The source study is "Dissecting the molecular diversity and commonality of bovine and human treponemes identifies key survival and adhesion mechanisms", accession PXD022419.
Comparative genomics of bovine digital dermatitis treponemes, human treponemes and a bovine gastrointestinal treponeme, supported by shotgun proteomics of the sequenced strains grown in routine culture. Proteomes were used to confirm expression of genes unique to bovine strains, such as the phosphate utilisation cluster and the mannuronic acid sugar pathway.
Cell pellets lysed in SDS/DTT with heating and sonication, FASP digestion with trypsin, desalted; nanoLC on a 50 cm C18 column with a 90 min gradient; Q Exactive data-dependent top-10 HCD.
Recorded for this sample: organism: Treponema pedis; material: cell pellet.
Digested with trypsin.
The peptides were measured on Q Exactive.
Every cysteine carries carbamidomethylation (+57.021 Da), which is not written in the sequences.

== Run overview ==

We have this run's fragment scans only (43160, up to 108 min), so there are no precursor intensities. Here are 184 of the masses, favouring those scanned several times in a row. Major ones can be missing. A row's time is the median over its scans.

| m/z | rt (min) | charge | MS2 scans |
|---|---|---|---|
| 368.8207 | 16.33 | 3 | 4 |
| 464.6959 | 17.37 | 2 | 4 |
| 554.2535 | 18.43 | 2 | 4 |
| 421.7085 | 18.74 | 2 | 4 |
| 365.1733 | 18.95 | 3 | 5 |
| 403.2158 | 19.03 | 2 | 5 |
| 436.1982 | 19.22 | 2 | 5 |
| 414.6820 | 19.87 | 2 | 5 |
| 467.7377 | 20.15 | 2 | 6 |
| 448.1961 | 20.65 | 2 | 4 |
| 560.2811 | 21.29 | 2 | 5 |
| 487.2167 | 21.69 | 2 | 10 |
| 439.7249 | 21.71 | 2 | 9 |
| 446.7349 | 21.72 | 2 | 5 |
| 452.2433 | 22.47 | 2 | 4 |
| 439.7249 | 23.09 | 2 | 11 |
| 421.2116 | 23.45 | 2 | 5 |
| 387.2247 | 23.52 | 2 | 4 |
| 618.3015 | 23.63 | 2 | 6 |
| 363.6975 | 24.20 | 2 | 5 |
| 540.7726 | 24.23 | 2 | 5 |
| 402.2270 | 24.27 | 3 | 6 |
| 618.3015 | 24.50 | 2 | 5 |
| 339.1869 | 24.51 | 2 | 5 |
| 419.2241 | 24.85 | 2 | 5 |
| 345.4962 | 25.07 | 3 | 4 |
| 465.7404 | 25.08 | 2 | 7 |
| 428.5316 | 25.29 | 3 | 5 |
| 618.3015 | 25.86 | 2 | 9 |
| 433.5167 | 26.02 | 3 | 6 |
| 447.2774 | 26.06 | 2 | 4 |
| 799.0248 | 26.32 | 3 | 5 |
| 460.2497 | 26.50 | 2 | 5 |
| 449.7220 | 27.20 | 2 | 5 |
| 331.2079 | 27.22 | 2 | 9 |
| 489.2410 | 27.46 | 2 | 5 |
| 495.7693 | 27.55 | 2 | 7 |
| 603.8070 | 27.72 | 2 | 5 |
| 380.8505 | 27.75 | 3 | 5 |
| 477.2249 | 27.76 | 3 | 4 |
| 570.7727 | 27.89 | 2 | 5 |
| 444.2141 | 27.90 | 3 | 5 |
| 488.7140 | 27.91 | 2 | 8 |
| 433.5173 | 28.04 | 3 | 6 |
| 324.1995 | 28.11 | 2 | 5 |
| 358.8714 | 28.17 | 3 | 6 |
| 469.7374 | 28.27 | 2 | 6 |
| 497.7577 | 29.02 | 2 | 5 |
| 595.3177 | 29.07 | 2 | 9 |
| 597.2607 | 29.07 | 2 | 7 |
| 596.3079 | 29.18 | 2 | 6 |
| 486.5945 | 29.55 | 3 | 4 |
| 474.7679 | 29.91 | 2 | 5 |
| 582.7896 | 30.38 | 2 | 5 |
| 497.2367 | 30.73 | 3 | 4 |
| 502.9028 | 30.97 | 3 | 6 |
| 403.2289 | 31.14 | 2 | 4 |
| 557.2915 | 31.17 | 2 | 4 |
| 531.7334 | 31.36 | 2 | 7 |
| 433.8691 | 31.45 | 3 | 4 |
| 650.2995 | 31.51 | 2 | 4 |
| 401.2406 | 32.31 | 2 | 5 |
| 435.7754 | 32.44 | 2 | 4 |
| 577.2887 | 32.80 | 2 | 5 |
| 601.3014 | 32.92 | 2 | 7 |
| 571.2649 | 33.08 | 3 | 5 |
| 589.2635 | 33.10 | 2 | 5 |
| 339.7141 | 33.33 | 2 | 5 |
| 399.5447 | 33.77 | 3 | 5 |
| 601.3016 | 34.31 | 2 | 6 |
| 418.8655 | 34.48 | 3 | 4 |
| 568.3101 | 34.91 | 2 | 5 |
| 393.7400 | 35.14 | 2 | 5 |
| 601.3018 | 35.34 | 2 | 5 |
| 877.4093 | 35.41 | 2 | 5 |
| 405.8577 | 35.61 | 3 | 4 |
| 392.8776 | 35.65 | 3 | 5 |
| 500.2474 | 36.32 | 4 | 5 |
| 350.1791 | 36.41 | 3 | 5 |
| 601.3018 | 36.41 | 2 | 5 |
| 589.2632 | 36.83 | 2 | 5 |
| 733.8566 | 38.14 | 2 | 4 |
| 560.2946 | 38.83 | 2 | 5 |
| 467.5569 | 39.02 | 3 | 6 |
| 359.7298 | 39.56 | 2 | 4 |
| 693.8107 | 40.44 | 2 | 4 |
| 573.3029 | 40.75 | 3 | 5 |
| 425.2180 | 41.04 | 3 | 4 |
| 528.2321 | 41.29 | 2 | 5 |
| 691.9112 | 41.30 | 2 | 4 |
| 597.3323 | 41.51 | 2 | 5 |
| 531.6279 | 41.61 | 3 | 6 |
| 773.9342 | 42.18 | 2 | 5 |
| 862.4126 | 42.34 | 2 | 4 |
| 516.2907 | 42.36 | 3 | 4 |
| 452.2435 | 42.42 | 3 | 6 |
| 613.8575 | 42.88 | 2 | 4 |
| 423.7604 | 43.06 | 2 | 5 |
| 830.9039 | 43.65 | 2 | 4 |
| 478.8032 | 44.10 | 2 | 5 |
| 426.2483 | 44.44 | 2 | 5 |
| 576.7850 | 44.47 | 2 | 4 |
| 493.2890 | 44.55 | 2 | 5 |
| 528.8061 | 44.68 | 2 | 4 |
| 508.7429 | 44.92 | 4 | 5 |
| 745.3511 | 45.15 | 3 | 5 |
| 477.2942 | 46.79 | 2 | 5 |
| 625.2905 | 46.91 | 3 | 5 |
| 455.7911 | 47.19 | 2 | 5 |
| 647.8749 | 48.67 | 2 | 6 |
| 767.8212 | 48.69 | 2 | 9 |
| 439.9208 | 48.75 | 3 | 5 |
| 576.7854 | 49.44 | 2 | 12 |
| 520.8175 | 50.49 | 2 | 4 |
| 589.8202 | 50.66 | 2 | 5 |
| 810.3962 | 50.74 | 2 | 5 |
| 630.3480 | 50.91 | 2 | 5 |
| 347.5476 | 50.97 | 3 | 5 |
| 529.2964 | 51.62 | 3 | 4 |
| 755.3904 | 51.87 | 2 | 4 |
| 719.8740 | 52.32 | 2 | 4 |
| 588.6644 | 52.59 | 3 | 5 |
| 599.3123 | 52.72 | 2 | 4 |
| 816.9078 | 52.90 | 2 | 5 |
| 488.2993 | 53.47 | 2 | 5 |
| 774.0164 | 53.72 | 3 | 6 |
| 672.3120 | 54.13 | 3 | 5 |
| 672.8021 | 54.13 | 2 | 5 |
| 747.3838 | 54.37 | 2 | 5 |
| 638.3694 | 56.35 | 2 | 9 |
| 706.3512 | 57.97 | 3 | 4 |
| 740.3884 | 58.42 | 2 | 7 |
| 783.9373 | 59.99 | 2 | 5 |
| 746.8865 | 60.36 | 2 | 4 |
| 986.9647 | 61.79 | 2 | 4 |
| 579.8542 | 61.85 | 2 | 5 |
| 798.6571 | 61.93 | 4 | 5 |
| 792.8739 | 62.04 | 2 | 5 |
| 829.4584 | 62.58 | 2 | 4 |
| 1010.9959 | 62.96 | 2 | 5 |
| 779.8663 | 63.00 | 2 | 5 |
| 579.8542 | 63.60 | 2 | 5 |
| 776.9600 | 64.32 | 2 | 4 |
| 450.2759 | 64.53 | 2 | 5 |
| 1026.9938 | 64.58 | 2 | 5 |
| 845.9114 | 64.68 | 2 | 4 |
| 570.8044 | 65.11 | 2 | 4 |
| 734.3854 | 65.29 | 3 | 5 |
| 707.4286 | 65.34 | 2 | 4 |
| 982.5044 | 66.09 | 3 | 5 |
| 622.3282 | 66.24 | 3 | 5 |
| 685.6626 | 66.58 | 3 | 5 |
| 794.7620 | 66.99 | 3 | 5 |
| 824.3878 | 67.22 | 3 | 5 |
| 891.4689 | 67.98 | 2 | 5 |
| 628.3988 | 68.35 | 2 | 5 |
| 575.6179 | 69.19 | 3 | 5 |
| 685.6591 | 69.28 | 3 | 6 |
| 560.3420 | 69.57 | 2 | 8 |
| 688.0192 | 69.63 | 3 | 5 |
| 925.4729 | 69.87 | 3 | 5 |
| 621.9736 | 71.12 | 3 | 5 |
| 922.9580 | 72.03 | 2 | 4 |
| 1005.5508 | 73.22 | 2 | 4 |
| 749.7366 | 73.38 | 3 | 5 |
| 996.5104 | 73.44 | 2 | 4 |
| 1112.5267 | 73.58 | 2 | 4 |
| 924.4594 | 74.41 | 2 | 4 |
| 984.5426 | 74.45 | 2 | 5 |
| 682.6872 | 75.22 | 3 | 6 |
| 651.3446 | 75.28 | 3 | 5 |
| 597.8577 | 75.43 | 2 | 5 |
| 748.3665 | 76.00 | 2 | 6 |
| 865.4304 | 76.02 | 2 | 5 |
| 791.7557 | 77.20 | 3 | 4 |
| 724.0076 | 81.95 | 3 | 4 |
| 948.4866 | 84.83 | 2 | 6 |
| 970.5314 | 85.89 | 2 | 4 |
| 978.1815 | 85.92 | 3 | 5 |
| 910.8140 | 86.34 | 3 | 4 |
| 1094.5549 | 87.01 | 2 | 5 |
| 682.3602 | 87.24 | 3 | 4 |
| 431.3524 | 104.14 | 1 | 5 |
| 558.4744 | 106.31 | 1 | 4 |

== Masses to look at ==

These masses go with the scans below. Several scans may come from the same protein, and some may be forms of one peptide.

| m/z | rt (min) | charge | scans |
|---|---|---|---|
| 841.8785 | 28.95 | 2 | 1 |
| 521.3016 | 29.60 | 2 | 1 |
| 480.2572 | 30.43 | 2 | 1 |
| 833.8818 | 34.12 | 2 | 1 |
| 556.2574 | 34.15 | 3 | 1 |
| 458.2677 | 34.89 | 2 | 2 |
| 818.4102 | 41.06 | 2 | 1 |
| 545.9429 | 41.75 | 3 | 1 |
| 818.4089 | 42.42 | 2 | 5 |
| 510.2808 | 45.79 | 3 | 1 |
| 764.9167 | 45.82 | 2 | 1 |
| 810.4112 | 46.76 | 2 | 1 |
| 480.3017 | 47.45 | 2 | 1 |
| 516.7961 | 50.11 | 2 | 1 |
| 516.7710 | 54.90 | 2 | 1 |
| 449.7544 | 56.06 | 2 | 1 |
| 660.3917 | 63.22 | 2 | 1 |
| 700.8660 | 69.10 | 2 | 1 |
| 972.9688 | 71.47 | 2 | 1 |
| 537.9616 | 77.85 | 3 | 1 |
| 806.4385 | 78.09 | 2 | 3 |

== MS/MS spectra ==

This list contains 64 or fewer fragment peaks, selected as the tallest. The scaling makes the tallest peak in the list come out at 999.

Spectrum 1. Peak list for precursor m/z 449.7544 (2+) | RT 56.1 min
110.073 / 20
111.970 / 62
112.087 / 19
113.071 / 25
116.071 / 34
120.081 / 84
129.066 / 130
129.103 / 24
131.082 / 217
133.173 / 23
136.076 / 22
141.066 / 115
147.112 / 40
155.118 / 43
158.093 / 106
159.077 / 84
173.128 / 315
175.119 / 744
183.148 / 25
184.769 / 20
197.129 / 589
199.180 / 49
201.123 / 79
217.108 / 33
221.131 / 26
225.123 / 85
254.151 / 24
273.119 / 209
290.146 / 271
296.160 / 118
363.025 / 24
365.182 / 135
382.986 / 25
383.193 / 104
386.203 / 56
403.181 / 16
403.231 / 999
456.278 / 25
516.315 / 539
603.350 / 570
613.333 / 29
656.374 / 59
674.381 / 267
Peptide call: [Gln->pyro-Glu]-QIASIIDR
Est. probability: 0.99
From: Serine hydroxymethyltransferase (glyA, S6A353, Treponema pedis)
Assignments:
175.119 y1
290.146 y2
403.231 y3
516.315 y4
603.350 y5
674.381 y6
225.123 b2
296.160 b3
383.193 b4
158.093 y1-NH3
273.119 y2-NH3
386.203 y3-NH3
656.374 y6-H2O
365.182 b4-H2O
197.129 a2
131.082 internal AS-CO
141.066 internal AS-H2O
159.077 internal AS
173.128 internal SI-CO
201.123 internal SI
112.087 imm(R-NH3)

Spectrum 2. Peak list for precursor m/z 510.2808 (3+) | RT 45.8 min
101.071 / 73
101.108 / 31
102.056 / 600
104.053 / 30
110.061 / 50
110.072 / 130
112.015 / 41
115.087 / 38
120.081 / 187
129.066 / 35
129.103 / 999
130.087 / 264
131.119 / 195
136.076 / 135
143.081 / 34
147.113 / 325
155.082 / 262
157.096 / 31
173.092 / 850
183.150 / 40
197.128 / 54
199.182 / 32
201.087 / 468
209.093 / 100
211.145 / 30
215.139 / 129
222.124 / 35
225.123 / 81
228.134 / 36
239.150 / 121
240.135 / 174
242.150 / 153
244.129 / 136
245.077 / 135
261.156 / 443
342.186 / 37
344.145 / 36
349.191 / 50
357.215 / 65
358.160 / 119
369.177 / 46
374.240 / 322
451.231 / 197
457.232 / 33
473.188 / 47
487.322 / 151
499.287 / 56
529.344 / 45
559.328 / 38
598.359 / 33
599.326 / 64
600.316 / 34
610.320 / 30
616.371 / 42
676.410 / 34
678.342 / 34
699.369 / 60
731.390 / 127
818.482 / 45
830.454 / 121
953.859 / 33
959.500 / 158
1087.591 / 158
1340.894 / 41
Peptide call: AEIQKEVDEILNK
Est. probability: 0.99
From: Serine hydroxymethyltransferase (glyA, S6A353, Treponema pedis)
Assignments:
147.113 y1
261.156 y2
374.240 y3
487.322 y4
616.371 y5
731.390 y6
830.454 y7
959.500 y8
1087.591 y9
201.087 b2
699.369 b6
457.232 b8²⁺
129.103 y1-H2O
130.087 y1-NH3
244.129 y2-NH3
357.215 y3-NH3
598.359 y5-H2O
599.326 y10-H2O²⁺
173.092 a2
228.134 internal LN
242.150 internal IQ
245.077 internal DE
344.145 internal EVD
358.160 internal DEI
473.188 internal EVDE
499.287 internal EIQK
101.071 imm(Q)
101.108 imm(K)
102.056 imm(E)

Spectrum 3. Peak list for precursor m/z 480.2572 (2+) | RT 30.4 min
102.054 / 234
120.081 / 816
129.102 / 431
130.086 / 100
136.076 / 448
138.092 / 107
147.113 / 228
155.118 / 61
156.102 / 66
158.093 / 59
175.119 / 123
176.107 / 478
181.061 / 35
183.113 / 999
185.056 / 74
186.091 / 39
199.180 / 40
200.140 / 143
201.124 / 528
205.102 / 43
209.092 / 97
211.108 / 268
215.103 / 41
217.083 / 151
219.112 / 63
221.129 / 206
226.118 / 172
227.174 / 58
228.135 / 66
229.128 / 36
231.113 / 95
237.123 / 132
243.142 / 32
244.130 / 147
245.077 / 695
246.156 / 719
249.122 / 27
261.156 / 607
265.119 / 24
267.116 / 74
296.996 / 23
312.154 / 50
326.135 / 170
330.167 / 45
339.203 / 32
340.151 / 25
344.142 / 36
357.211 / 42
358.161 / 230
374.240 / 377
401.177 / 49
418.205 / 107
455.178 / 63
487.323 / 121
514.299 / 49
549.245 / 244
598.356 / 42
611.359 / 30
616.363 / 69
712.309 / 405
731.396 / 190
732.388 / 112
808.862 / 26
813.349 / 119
Compared with scan 2, this peptide measures about 569.32 Da lighter. The peaks in common include that scan's y1, y2, y3, y4, y5 and y6.
Peptide call: EVDEILNK
Est. probability: 0.98
From: Serine hydroxymethyltransferase (glyA, S6A353, Treponema pedis)
Assignments:
147.113 y1
261.156 y2
374.240 y3
487.323 y4
616.363 y5
731.396 y6
344.142 b3
129.102 y1-H2O
130.086 y1-NH3
244.130 y2-NH3
357.211 y3-NH3
598.356 y5-H2O
211.108 b2-H2O
326.135 b3-H2O
455.178 b4-H2O
102.054 a1
201.124 a2
340.151 internal DEI-H2O
358.161 internal DEI

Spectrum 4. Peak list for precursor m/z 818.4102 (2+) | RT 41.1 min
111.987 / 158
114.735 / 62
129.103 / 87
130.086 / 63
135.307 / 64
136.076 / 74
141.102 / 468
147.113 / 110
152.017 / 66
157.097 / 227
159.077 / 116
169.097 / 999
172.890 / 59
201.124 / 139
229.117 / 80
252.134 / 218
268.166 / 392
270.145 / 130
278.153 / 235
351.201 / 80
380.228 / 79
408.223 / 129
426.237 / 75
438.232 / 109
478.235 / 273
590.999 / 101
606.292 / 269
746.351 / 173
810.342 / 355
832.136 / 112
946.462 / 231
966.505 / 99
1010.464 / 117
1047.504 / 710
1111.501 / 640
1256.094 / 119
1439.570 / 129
Peptide call: VGTPAVTSLGM[Oxidation]GAAEMK
Est. probability: 0.99
From: Serine hydroxymethyltransferase (glyA, S6A353, Treponema pedis)
Assignments:
147.113 y1
278.153 y2
478.235 y4
606.292 y6
810.342 y8
1010.464 y10
1111.501 y11
157.097 b2
426.237 b5
130.086 y1-NH3
746.351 y8-CH4SO
946.462 y10-CH4SO
408.223 b5-H2O
129.103 a2
252.134 internal TPA-H2O
268.166 internal PAV
270.145 internal TPA

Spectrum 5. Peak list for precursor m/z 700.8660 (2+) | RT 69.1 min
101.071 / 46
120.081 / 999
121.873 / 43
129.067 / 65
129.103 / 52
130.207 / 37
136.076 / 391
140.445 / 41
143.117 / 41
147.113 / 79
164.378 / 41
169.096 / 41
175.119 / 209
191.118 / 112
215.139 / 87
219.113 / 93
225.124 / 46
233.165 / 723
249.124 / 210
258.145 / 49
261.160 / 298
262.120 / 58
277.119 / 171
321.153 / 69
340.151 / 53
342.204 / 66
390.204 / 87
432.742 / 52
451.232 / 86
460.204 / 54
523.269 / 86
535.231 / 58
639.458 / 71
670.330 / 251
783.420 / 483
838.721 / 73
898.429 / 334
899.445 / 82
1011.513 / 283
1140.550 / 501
Peptide call: IFELDIFNAYR
Est. probability: 0.99
From: Glycosyl hydrolase (TPE_2449, S6A1V1, Treponema pedis)
Assignments:
175.119 y1
523.269 y4
670.330 y5
783.420 y6
898.429 y7
1011.513 y8
1140.550 y9
261.160 b2
390.204 b3
321.153 y2-NH3
233.165 a2
249.124 internal FE-CO
262.120 internal FN
277.119 internal FE
342.204 internal LDI
120.081 imm(F)
136.076 imm(Y)

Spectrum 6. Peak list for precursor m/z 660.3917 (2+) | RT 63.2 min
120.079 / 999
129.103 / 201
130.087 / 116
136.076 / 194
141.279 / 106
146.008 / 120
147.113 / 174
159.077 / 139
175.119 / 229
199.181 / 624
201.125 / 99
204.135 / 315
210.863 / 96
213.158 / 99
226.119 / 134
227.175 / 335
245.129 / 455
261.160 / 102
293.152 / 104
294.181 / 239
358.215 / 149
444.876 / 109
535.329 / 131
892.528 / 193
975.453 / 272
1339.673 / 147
Peptide call: ILSNPFILQFK
Est. probability: 0.90
From: Phosphoribosylglycinamide formyltransferase (purN, S6A907, Treponema pedis)
Assignments:
147.113 y1
294.181 y2
535.329 y4
892.528 y7
227.175 b2
129.103 y1-H2O
130.087 y1-NH3
199.181 a2
201.125 internal LS
245.129 internal PF
261.160 internal FI
358.215 internal PFI
120.079 imm(F)

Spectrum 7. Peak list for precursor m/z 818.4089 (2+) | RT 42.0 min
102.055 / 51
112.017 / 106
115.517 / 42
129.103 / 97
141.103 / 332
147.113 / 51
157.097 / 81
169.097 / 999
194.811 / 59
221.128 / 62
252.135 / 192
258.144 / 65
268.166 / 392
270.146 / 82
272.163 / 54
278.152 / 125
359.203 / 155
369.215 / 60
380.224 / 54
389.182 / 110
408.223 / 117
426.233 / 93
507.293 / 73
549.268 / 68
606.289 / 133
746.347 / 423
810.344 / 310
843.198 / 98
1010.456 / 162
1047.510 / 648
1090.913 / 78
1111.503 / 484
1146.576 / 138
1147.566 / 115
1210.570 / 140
Same precursor as scan 4. The peaks in common include that scan's b2, b5, y1, y2, y6, y8, y10 and y11.
Peptide call: VGTPAVTSLGM[Oxidation]GAAEMK
Est. probability: 0.99
From: Serine hydroxymethyltransferase (glyA, S6A353, Treponema pedis)
Assignments:
147.113 y1
278.152 y2
549.268 y5
606.289 y6
810.344 y8
1010.456 y10
1111.503 y11
1210.570 y12
157.097 b2
258.144 b3
426.233 b5
389.182 y3-H2O
746.347 y8-CH4SO
1047.510 y11-CH4SO
1146.576 y12-CH4SO
408.223 b5-H2O
507.293 b6-H2O
129.103 a2
252.135 internal TPA-H2O
268.166 internal PAV
270.146 internal TPA
369.215 internal TPAV
102.055 imm(E)

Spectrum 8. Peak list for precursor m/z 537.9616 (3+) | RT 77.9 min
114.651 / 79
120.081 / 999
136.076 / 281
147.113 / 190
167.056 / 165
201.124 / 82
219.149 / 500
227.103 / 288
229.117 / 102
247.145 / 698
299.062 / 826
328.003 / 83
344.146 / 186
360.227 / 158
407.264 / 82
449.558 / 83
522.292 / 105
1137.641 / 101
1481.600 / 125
Peptide call: FVLYPELDLDFLK
Est. probability: 0.90
From: Serine hydroxymethyltransferase (glyA, S6A353, Treponema pedis)
Assignments:
147.113 y1
407.264 y3
522.292 y4
247.145 b2
360.227 b3
219.149 a2
201.124 internal LD-CO
227.103 internal PE
229.117 internal LD
344.146 internal DLD
120.081 imm(F)
136.076 imm(Y)

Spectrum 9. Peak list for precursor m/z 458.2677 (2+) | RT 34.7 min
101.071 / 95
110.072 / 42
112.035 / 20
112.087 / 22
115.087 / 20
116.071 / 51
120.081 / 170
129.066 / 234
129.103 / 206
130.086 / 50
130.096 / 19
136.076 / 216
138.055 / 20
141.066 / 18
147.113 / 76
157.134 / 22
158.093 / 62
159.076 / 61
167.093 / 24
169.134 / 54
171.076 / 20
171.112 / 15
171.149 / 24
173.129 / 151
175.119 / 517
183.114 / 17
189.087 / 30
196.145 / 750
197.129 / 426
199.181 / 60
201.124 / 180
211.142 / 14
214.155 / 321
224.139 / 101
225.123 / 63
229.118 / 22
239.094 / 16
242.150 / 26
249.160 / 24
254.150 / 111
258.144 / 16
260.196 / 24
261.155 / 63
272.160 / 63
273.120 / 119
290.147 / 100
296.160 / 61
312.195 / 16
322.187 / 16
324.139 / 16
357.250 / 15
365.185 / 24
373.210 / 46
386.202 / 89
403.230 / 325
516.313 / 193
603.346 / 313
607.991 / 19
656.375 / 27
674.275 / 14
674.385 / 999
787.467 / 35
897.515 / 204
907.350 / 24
Compared with scan 1, the neutral mass is about 17.03 Da heavier. Recurring here: that scan's y1, y2, y3, y4, y5 and y6. Moved by the same mass: scan 1's b2 to 242.150.
Peptide call: QIASIIDR
Est. probability: 0.99
From: Serine hydroxymethyltransferase (glyA, S6A353, Treponema pedis)
Assignments:
175.119 y1
290.147 y2
403.230 y3
516.313 y4
603.346 y5
674.385 y6
787.467 y7
242.150 b2
158.093 y1-NH3
273.120 y2-NH3
386.202 y3-NH3
656.375 y6-H2O
224.139 b2-H2O
225.123 b2-NH3
296.160 b3-NH3
101.071 a1
214.155 a2
141.066 internal AS-H2O
159.076 internal AS
173.129 internal SI-CO
183.114 internal SI-H2O
201.124 internal SI
229.118 internal ID
254.150 internal IAS-H2O
272.160 internal IAS
112.087 imm(R-NH3)

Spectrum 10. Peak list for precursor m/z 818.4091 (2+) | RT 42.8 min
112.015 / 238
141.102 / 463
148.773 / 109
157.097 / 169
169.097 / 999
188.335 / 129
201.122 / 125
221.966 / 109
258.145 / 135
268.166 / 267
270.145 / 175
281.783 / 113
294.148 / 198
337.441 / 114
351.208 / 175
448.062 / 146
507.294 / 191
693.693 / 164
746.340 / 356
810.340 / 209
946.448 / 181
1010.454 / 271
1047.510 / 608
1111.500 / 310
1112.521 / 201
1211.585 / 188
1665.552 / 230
Same precursor as scan 7. A modification may sit on another residue here, which would move the fragments between the two sites. The peaks in common include that scan's b2, b3, y8, y10 and y11.
Peptide call: VGTPAVTSLGMGAAEM[Oxidation]K
Est. probability: 0.75
Other possibilities: VGTPAVTSLGM[Oxidation]GAAEMK 0.10
Too few site-determining ions to place the modification firmly.
From: Serine hydroxymethyltransferase (glyA, S6A353, Treponema pedis)
Assignments for the first candidate:
294.148 y2
810.340 y8
1010.454 y10
1111.500 y11
157.097 b2
258.145 b3
1047.510 y11-CH4SO
507.294 b6-H2O
268.166 internal PAV
270.145 internal TPA

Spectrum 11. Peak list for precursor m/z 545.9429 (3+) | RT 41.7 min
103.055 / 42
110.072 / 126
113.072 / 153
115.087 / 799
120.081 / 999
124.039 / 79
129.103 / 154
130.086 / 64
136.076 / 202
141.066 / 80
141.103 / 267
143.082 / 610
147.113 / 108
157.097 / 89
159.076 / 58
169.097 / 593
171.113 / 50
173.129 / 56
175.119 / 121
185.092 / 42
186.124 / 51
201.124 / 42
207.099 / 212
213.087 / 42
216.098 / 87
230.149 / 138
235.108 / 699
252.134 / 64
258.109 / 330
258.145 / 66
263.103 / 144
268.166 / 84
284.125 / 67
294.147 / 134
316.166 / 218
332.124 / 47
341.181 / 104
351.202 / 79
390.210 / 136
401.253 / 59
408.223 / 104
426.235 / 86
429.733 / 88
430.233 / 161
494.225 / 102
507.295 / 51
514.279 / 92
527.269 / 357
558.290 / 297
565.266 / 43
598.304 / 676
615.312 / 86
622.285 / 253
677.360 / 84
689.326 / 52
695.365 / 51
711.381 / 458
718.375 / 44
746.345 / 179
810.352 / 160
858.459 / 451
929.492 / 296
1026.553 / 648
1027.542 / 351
The same neutral mass as scan 4, in a different charge state. A modification may sit on another residue here, which would move the fragments between the two sites. The peaks in common include scan 4's b2, b5, y1 and y8.
Peptide call: VGTPAVTSLGMGAAEM[Oxidation]K
Est. probability: 0.90
From: Serine hydroxymethyltransferase (glyA, S6A353, Treponema pedis)
Assignments:
147.113 y1
294.147 y2
494.225 y4
565.266 y5
622.285 y6
810.352 y8
157.097 b2
258.145 b3
426.235 b5
130.086 y1-NH3
430.233 y4-CH4SO
558.290 y6-CH4SO
689.326 y7-CH4SO
746.345 y8-CH4SO
408.223 b5-H2O
507.295 b6-H2O
695.365 b8-H2O
129.103 a2
230.149 a3

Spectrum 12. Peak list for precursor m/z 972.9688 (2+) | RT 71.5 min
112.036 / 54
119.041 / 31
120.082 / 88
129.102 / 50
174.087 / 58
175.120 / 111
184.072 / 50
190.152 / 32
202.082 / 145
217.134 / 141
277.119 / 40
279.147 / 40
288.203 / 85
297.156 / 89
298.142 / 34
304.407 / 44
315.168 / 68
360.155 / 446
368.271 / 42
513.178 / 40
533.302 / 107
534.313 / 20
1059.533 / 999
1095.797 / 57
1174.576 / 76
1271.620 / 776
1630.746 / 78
Peptide call: NSLPFDPN[Deamidated]GPWWTSGLR
Est. probability: 0.99
From: Serine hydroxymethyltransferase (glyA, S6A353, Treponema pedis)
Assignments:
175.120 y1
288.203 y2
533.302 y5
1059.533 y9
1174.576 y10
1271.620 y11
1630.746 y14
202.082 b2
315.168 b3
184.072 b2-H2O
297.156 b3-H2O
298.142 b3-NH3
174.087 a2
360.155 internal PFD
120.082 imm(F)

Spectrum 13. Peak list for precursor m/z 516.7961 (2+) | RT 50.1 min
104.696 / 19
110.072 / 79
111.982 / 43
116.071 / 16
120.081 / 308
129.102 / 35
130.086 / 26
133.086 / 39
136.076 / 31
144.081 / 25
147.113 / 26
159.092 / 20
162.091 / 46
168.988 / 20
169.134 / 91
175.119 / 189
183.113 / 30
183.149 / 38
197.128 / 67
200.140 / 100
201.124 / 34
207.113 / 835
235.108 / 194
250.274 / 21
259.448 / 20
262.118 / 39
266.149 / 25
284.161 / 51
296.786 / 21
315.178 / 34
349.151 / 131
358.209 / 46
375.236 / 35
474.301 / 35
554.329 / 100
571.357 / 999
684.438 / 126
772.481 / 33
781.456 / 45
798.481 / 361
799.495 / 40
Peptide call: SFNLPVSLR
Est. probability: 0.99
From: Glycosyl hydrolase (TPE_2449, S6A1V1, Treponema pedis)
Assignments:
175.119 y1
375.236 y3
474.301 y4
571.357 y5
684.438 y6
798.481 y7
235.108 b2
349.151 b3
358.209 y3-NH3
554.329 y5-NH3
781.456 y7-NH3
207.113 a2
169.134 internal PV-CO
183.113 internal SL-H2O
197.128 internal PV
201.124 internal SL
262.118 internal FN
266.149 internal PVS-H2O
284.161 internal PVS
120.081 imm(F)

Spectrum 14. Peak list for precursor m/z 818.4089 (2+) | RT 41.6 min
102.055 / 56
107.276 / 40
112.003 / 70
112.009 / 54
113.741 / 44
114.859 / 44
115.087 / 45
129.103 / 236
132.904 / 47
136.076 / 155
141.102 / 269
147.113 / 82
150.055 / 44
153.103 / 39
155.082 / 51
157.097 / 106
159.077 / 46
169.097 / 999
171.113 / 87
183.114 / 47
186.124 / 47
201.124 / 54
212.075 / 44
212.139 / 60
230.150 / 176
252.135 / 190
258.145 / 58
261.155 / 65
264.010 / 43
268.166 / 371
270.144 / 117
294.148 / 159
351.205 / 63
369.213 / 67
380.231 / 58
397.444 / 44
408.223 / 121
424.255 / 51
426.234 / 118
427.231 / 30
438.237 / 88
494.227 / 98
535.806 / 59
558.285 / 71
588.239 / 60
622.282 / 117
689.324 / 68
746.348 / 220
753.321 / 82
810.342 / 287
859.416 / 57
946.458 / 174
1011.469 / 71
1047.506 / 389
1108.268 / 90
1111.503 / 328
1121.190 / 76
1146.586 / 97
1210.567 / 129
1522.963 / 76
The same precursor as scan 7 and at about the same time. A modification may sit on another residue here, which would move the fragments between the two sites. Recurring here: scan 7's b2, b3, b5, y1, y8, y11 and y12.
Peptide call: VGTPAVTSLGMGAAEM[Oxidation]K
Est. probability: 0.99
From: Serine hydroxymethyltransferase (glyA, S6A353, Treponema pedis)
Assignments:
147.113 y1
294.148 y2
494.227 y4
622.282 y6
753.321 y7
810.342 y8
1111.503 y11
1210.567 y12
157.097 b2
258.145 b3
426.234 b5
558.285 y6-CH4SO
689.324 y7-CH4SO
746.348 y8-CH4SO
946.458 y10-CH4SO
1047.506 y11-CH4SO
1146.586 y12-CH4SO
408.223 b5-H2O
129.103 a2
230.150 a3
252.135 internal TPA-H2O
268.166 internal PAV
270.144 internal TPA
369.213 internal TPAV
102.055 imm(E)

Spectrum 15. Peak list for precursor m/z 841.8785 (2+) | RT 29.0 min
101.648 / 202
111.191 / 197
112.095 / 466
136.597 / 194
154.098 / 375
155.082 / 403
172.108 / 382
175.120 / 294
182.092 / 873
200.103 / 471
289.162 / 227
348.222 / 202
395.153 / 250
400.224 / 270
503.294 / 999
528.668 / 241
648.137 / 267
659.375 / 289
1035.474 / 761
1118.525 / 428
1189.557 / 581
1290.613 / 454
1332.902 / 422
Peptide call: QAETAM[Oxidation]SECGVTLNR
Est. probability: 0.90
From: Serine hydroxymethyltransferase (glyA, S6A353, Treponema pedis)
Assignments:
175.120 y1
289.162 y2
503.294 y4
659.375 y6
1035.474 y9
200.103 b2
1118.525 y10-CH4SO
1189.557 y11-CH4SO
1290.613 y12-CH4SO
182.092 b2-H2O
172.108 a2

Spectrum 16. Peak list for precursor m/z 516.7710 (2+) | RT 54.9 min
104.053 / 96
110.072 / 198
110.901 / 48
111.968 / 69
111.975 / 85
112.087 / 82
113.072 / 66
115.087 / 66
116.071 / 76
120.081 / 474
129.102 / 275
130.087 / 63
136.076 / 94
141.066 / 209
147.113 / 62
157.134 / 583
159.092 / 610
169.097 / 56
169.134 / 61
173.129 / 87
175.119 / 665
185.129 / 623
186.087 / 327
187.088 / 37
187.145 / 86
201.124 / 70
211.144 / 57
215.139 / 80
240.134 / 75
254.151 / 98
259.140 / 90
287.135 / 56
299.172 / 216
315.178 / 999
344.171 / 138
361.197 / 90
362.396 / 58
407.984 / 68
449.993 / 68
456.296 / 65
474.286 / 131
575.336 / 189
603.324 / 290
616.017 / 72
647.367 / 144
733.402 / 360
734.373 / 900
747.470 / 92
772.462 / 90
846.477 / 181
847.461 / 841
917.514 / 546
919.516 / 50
Peptide call: NALMELWR
Est. probability: 0.99
From: Glycosyl hydrolase (TPE_2449, S6A1V1, Treponema pedis)
Assignments:
175.119 y1
361.197 y2
474.286 y3
603.324 y4
734.373 y5
847.461 y6
186.087 b2
299.172 b3
344.171 y2-NH3
104.053 imm(M)
112.087 imm(R-NH3)
159.092 imm(W)

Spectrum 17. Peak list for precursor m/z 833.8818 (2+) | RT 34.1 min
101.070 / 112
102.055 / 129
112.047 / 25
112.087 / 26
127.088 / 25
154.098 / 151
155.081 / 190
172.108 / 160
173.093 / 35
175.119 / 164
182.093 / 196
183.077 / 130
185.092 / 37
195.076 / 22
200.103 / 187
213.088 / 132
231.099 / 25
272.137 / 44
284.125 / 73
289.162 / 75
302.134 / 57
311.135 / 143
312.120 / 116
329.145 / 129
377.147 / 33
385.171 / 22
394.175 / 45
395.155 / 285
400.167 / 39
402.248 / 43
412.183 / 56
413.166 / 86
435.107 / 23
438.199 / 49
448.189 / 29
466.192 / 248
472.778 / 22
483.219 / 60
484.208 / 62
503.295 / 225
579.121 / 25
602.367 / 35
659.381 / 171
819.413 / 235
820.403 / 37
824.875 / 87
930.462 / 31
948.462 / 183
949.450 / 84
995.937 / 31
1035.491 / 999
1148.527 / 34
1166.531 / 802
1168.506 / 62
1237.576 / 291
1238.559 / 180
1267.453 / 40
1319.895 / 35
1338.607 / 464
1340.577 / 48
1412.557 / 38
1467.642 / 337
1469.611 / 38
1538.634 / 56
Compared with scan 15, the neutral mass is about 15.99 Da lighter. The peaks in common include that scan's b2, y1, y2, y4, y6 and y9.
Peptide call: QAETAMSECGVTLNR
Est. probability: 0.99
From: Serine hydroxymethyltransferase (glyA, S6A353, Treponema pedis)
Assignments:
175.119 y1
289.162 y2
402.248 y3
503.295 y4
602.367 y5
659.381 y6
819.413 y7
948.462 y8
1035.491 y9
1166.531 y10
1237.576 y11
1338.607 y12
1467.642 y13
200.103 b2
329.145 b3
272.137 y2-NH3
930.462 y8-H2O
1148.527 y10-H2O
182.093 b2-H2O
183.077 b2-NH3
311.135 b3-H2O
312.120 b3-NH3
412.183 b4-H2O
413.166 b4-NH3
483.219 b5-H2O
484.208 b5-NH3
101.070 a1
172.108 a2
824.875 prec-H2O²⁺
155.081 internal TA-H2O
173.093 internal TA
213.088 internal ET-H2O
231.099 internal ET
284.125 internal AET-H2O
302.134 internal AET
102.055 imm(E)
112.087 imm(R-NH3)

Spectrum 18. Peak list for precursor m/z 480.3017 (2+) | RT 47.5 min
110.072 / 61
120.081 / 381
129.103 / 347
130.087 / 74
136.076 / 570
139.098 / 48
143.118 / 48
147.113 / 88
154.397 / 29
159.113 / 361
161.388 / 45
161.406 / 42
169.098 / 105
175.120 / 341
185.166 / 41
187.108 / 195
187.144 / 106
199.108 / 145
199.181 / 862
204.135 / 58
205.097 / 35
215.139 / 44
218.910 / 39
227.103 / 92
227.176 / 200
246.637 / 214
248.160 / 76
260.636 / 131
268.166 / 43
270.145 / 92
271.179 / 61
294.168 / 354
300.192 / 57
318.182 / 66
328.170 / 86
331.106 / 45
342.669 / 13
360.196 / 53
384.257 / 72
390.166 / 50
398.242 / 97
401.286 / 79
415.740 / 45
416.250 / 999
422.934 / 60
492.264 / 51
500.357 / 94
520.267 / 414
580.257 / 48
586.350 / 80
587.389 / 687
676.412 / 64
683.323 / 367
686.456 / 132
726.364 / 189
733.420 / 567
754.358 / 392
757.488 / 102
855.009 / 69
Peptide call: IIFGIPATK
Est. probability: 0.98
From: Glycosyl hydrolase (TPE_2449, S6A1V1, Treponema pedis)
Assignments:
147.113 y1
248.160 y2
416.250 y4
586.350 y6
733.420 y7
227.176 b2
129.103 y1-H2O
130.087 y1-NH3
398.242 y4-H2O
199.181 a2
268.166 internal GIP
270.145 internal PAT
318.182 internal IFG
120.081 imm(F)
Another precursor seems to contribute: RHPEYAVSVLLR [z=3] - y1 175.120, b2 294.168, y3 401.286, y4 500.357, y5 587.389, b5 683.323, y6 686.456, b6 754.358, y7 757.488

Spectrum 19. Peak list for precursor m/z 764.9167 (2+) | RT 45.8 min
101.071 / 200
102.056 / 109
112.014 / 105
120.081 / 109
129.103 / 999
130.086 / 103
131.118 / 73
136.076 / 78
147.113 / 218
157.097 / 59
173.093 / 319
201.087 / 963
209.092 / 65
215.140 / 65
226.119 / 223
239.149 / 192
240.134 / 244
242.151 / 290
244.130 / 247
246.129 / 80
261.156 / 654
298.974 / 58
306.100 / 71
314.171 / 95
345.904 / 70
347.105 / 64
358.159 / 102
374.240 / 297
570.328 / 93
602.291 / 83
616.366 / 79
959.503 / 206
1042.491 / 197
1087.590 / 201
The same neutral mass as scan 2, in a different charge state and at about the same time. Recurring here: scan 2's b2, y1, y2, y3, y5, y8 and y9.
Peptide call: AEIQKEVDEILNK
Est. probability: 0.99
From: Serine hydroxymethyltransferase (glyA, S6A353, Treponema pedis)
Assignments:
147.113 y1
261.156 y2
374.240 y3
616.366 y5
959.503 y8
1087.590 y9
201.087 b2
314.171 b3
570.328 b5
129.103 y1-H2O
130.086 y1-NH3
244.130 y2-NH3
173.093 a2
242.151 internal IQ
358.159 internal DEI
101.071 imm(Q)
102.056 imm(E)

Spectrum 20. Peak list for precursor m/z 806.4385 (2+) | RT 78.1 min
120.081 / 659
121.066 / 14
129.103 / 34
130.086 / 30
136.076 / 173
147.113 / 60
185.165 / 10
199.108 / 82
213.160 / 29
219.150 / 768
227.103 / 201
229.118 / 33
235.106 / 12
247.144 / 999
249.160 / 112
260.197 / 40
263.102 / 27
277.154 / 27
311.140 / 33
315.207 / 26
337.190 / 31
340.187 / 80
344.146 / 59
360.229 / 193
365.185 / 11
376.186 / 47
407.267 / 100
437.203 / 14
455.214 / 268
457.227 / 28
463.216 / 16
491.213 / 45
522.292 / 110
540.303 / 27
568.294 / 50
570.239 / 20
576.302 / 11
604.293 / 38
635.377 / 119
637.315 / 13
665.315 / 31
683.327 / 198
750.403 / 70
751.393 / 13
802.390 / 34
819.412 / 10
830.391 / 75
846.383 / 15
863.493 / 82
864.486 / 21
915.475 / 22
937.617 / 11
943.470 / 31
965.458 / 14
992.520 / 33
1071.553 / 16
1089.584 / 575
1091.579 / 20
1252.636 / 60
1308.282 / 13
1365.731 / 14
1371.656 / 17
Same neutral mass as scan 8, at another charge and at about the same time. Shared peaks include that scan's b2, b3, y1, y3 and y4.
Peptide call: FVLYPELDLDFLK
Est. probability: 0.99
From: Serine hydroxymethyltransferase (glyA, S6A353, Treponema pedis)
Assignments:
147.113 y1
260.197 y2
407.267 y3
522.292 y4
635.377 y5
750.403 y6
863.493 y7
1089.584 y9
1252.636 y10
1365.731 y11
247.144 b2
360.229 b3
129.103 y1-H2O
130.086 y1-NH3
219.150 a2
185.165 internal VL-CO
199.108 internal PE-CO
213.160 internal VL
227.103 internal PE
229.118 internal LD
235.106 internal DF-CO
249.160 internal LY-CO
263.102 internal DF
277.154 internal LY
340.187 internal PEL
344.146 internal DLD
376.186 internal LDF
455.214 internal PELD
457.227 internal LDLD
491.213 internal DLDF
568.294 internal PELDL
683.327 internal PELDLD
120.081 imm(F)
136.076 imm(Y)

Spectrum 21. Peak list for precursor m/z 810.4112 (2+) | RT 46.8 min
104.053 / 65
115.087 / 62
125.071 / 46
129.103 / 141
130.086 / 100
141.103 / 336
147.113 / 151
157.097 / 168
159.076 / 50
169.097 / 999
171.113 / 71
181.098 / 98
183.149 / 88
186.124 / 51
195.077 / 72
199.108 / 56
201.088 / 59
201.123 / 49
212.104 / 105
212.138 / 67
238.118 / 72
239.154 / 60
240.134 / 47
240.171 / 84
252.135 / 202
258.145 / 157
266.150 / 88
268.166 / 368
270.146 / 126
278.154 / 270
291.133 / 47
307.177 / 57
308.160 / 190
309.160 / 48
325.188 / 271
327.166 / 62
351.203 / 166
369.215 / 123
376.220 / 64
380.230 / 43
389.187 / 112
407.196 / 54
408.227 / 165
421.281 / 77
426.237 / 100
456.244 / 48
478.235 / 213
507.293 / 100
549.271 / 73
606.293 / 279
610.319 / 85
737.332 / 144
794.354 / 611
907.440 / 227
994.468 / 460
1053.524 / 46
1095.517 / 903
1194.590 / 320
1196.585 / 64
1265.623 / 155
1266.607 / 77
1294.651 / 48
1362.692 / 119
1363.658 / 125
Compared with scan 7, this peptide measures about 16.00 Da lighter. The peaks in common include that scan's b2, b3, b5, y1, y2, y5 and y6. Moved by the same mass: that scan's y8 to 794.354, y10 to 994.468, y11 to 1095.517, y12 to 1194.590.
Peptide call: VGTPAVTSLGMGAAEMK
Est. probability: 0.99
From: Serine hydroxymethyltransferase (glyA, S6A353, Treponema pedis)
Assignments:
147.113 y1
278.154 y2
407.196 y3
478.235 y4
549.271 y5
606.293 y6
737.332 y7
794.354 y8
907.440 y9
994.468 y10
1095.517 y11
1194.590 y12
1265.623 y13
157.097 b2
258.145 b3
426.237 b5
130.086 y1-NH3
389.187 y3-H2O
240.134 b3-H2O
408.227 b5-H2O
507.293 b6-H2O
129.103 a2
141.103 internal PA-CO
159.076 internal GT
169.097 internal PA
171.113 internal AV
181.098 internal TP-H2O
199.108 internal TP
201.088 internal AE
201.123 internal VT
252.135 internal TPA-H2O
268.166 internal PAV
270.146 internal TPA
327.166 internal GTPA
369.215 internal TPAV
456.244 internal PAVTS
104.053 imm(M)

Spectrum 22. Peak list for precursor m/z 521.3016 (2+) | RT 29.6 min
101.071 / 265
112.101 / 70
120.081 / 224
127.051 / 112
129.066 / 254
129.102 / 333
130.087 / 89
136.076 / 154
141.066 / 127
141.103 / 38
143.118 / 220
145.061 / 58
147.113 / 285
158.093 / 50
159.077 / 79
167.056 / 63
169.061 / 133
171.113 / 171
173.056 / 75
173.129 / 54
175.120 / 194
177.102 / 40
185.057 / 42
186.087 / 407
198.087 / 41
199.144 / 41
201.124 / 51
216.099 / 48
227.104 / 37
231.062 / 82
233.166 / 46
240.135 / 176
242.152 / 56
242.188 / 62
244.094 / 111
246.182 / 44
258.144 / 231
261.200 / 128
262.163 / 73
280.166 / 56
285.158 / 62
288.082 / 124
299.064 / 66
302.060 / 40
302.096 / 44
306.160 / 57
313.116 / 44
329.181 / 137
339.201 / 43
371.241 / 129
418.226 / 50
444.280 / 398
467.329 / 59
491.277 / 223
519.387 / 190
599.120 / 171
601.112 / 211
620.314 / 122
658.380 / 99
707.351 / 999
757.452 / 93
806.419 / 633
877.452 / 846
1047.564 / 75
Peptide call: ANVVVDPTVK
Est. probability: 0.99
From: Serine hydroxymethyltransferase (glyA, S6A353, Treponema pedis)
Assignments:
147.113 y1
246.182 y2
444.280 y4
658.380 y6
757.452 y7
186.087 b2
285.158 b3
129.102 y1-H2O
130.087 y1-NH3
169.061 b2-NH3
158.093 a2

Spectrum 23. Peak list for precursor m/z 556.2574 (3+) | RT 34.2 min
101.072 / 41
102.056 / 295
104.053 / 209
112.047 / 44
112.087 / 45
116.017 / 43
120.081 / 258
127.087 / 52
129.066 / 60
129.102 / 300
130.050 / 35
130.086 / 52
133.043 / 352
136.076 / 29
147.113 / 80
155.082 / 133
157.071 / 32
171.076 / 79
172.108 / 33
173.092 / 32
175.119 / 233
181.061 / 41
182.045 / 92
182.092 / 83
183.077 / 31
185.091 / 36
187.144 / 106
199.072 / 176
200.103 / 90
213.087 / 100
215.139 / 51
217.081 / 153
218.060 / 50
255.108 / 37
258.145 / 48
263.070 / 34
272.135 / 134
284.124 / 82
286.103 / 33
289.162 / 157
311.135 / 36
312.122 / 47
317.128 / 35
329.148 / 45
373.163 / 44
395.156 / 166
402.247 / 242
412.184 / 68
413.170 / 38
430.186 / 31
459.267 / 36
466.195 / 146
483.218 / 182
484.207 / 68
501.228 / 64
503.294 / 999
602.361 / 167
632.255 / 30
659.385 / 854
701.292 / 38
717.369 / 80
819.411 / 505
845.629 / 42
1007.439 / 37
Same neutral mass as scan 17, in a different charge state and at about the same time. The peaks in common include scan 17's b3, y1, y2, y3, y4, y5, y6 and y7.
Peptide call: QAETAMSECGVTLNR
Est. probability: 0.99
From: Serine hydroxymethyltransferase (glyA, S6A353, Treponema pedis)
Assignments:
175.119 y1
289.162 y2
402.247 y3
503.294 y4
602.361 y5
659.385 y6
819.411 y7
200.103 b2
329.148 b3
501.228 b5
272.135 y2-NH3
182.092 b2-H2O
183.077 b2-NH3
311.135 b3-H2O
312.122 b3-NH3
412.184 b4-H2O
413.170 b4-NH3
483.218 b5-H2O
484.207 b5-NH3
701.292 b7-H2O
101.072 a1
172.108 a2
155.082 internal TA-H2O
173.092 internal TA
187.144 internal TL-CO
199.072 internal SE-H2O
215.139 internal TL
217.081 internal SE
218.060 internal CG
258.145 internal GVT
317.128 internal CGV
102.056 imm(E)
104.053 imm(M)
112.087 imm(R-NH3)
133.043 imm(C(cam))

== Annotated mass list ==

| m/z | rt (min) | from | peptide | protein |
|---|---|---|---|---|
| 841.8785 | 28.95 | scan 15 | QAETAM[Oxidation]SECGVTLNR | glyA |
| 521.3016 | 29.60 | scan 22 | ANVVVDPTVK | glyA |
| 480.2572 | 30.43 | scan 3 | EVDEILNK | glyA |
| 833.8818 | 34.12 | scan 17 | QAETAMSECGVTLNR | glyA |
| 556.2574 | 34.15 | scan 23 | QAETAMSECGVTLNR | glyA |
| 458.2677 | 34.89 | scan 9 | QIASIIDR | glyA |
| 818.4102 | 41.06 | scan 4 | VGTPAVTSLGM[Oxidation]GAAEMK | glyA |
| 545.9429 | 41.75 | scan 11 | VGTPAVTSLGMGAAEM[Oxidation]K | glyA |
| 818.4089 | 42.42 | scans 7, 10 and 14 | VGTPAVTSLGM[Oxidation]GAAEMK | glyA |
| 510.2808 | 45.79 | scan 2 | AEIQKEVDEILNK | glyA |
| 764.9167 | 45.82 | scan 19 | AEIQKEVDEILNK | glyA |
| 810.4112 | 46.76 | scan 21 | VGTPAVTSLGMGAAEMK | glyA |
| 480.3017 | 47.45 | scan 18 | IIFGIPATK | Glycosyl hydrolase (S6A1V1) |
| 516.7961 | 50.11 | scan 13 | SFNLPVSLR | Glycosyl hydrolase (S6A1V1) |
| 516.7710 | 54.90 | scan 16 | NALMELWR | Glycosyl hydrolase (S6A1V1) |
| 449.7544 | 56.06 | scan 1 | [Gln->pyro-Glu]-QIASIIDR | glyA |
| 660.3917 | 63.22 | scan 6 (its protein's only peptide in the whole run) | ILSNPFILQFK | purN (rests on one peptide) |
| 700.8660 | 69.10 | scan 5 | IFELDIFNAYR | Glycosyl hydrolase (S6A1V1) |
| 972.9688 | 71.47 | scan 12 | NSLPFDPN[Deamidated]GPWWTSGLR | glyA |
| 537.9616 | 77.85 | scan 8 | FVLYPELDLDFLK | glyA |
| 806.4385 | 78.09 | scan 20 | FVLYPELDLDFLK | glyA |

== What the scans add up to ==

- Scans 1, 2, 3, 4, 7, 8, 9, 10, 11, 12, 14, 15, 17, 19, 20, 21, 22 and 23: 8 peptides of Serine hydroxymethyltransferase (glyA, S6A353, Treponema pedis). These scans cover residues 393-449 and 467-502 of its 506 residues.
- Scans 5, 13, 16 and 18: 4 peptides of Glycosyl hydrolase (TPE_2449, S6A1V1, Treponema pedis). These scans cover residues 172-180, 316-323, 399-409 and 476-484 of its 627 residues.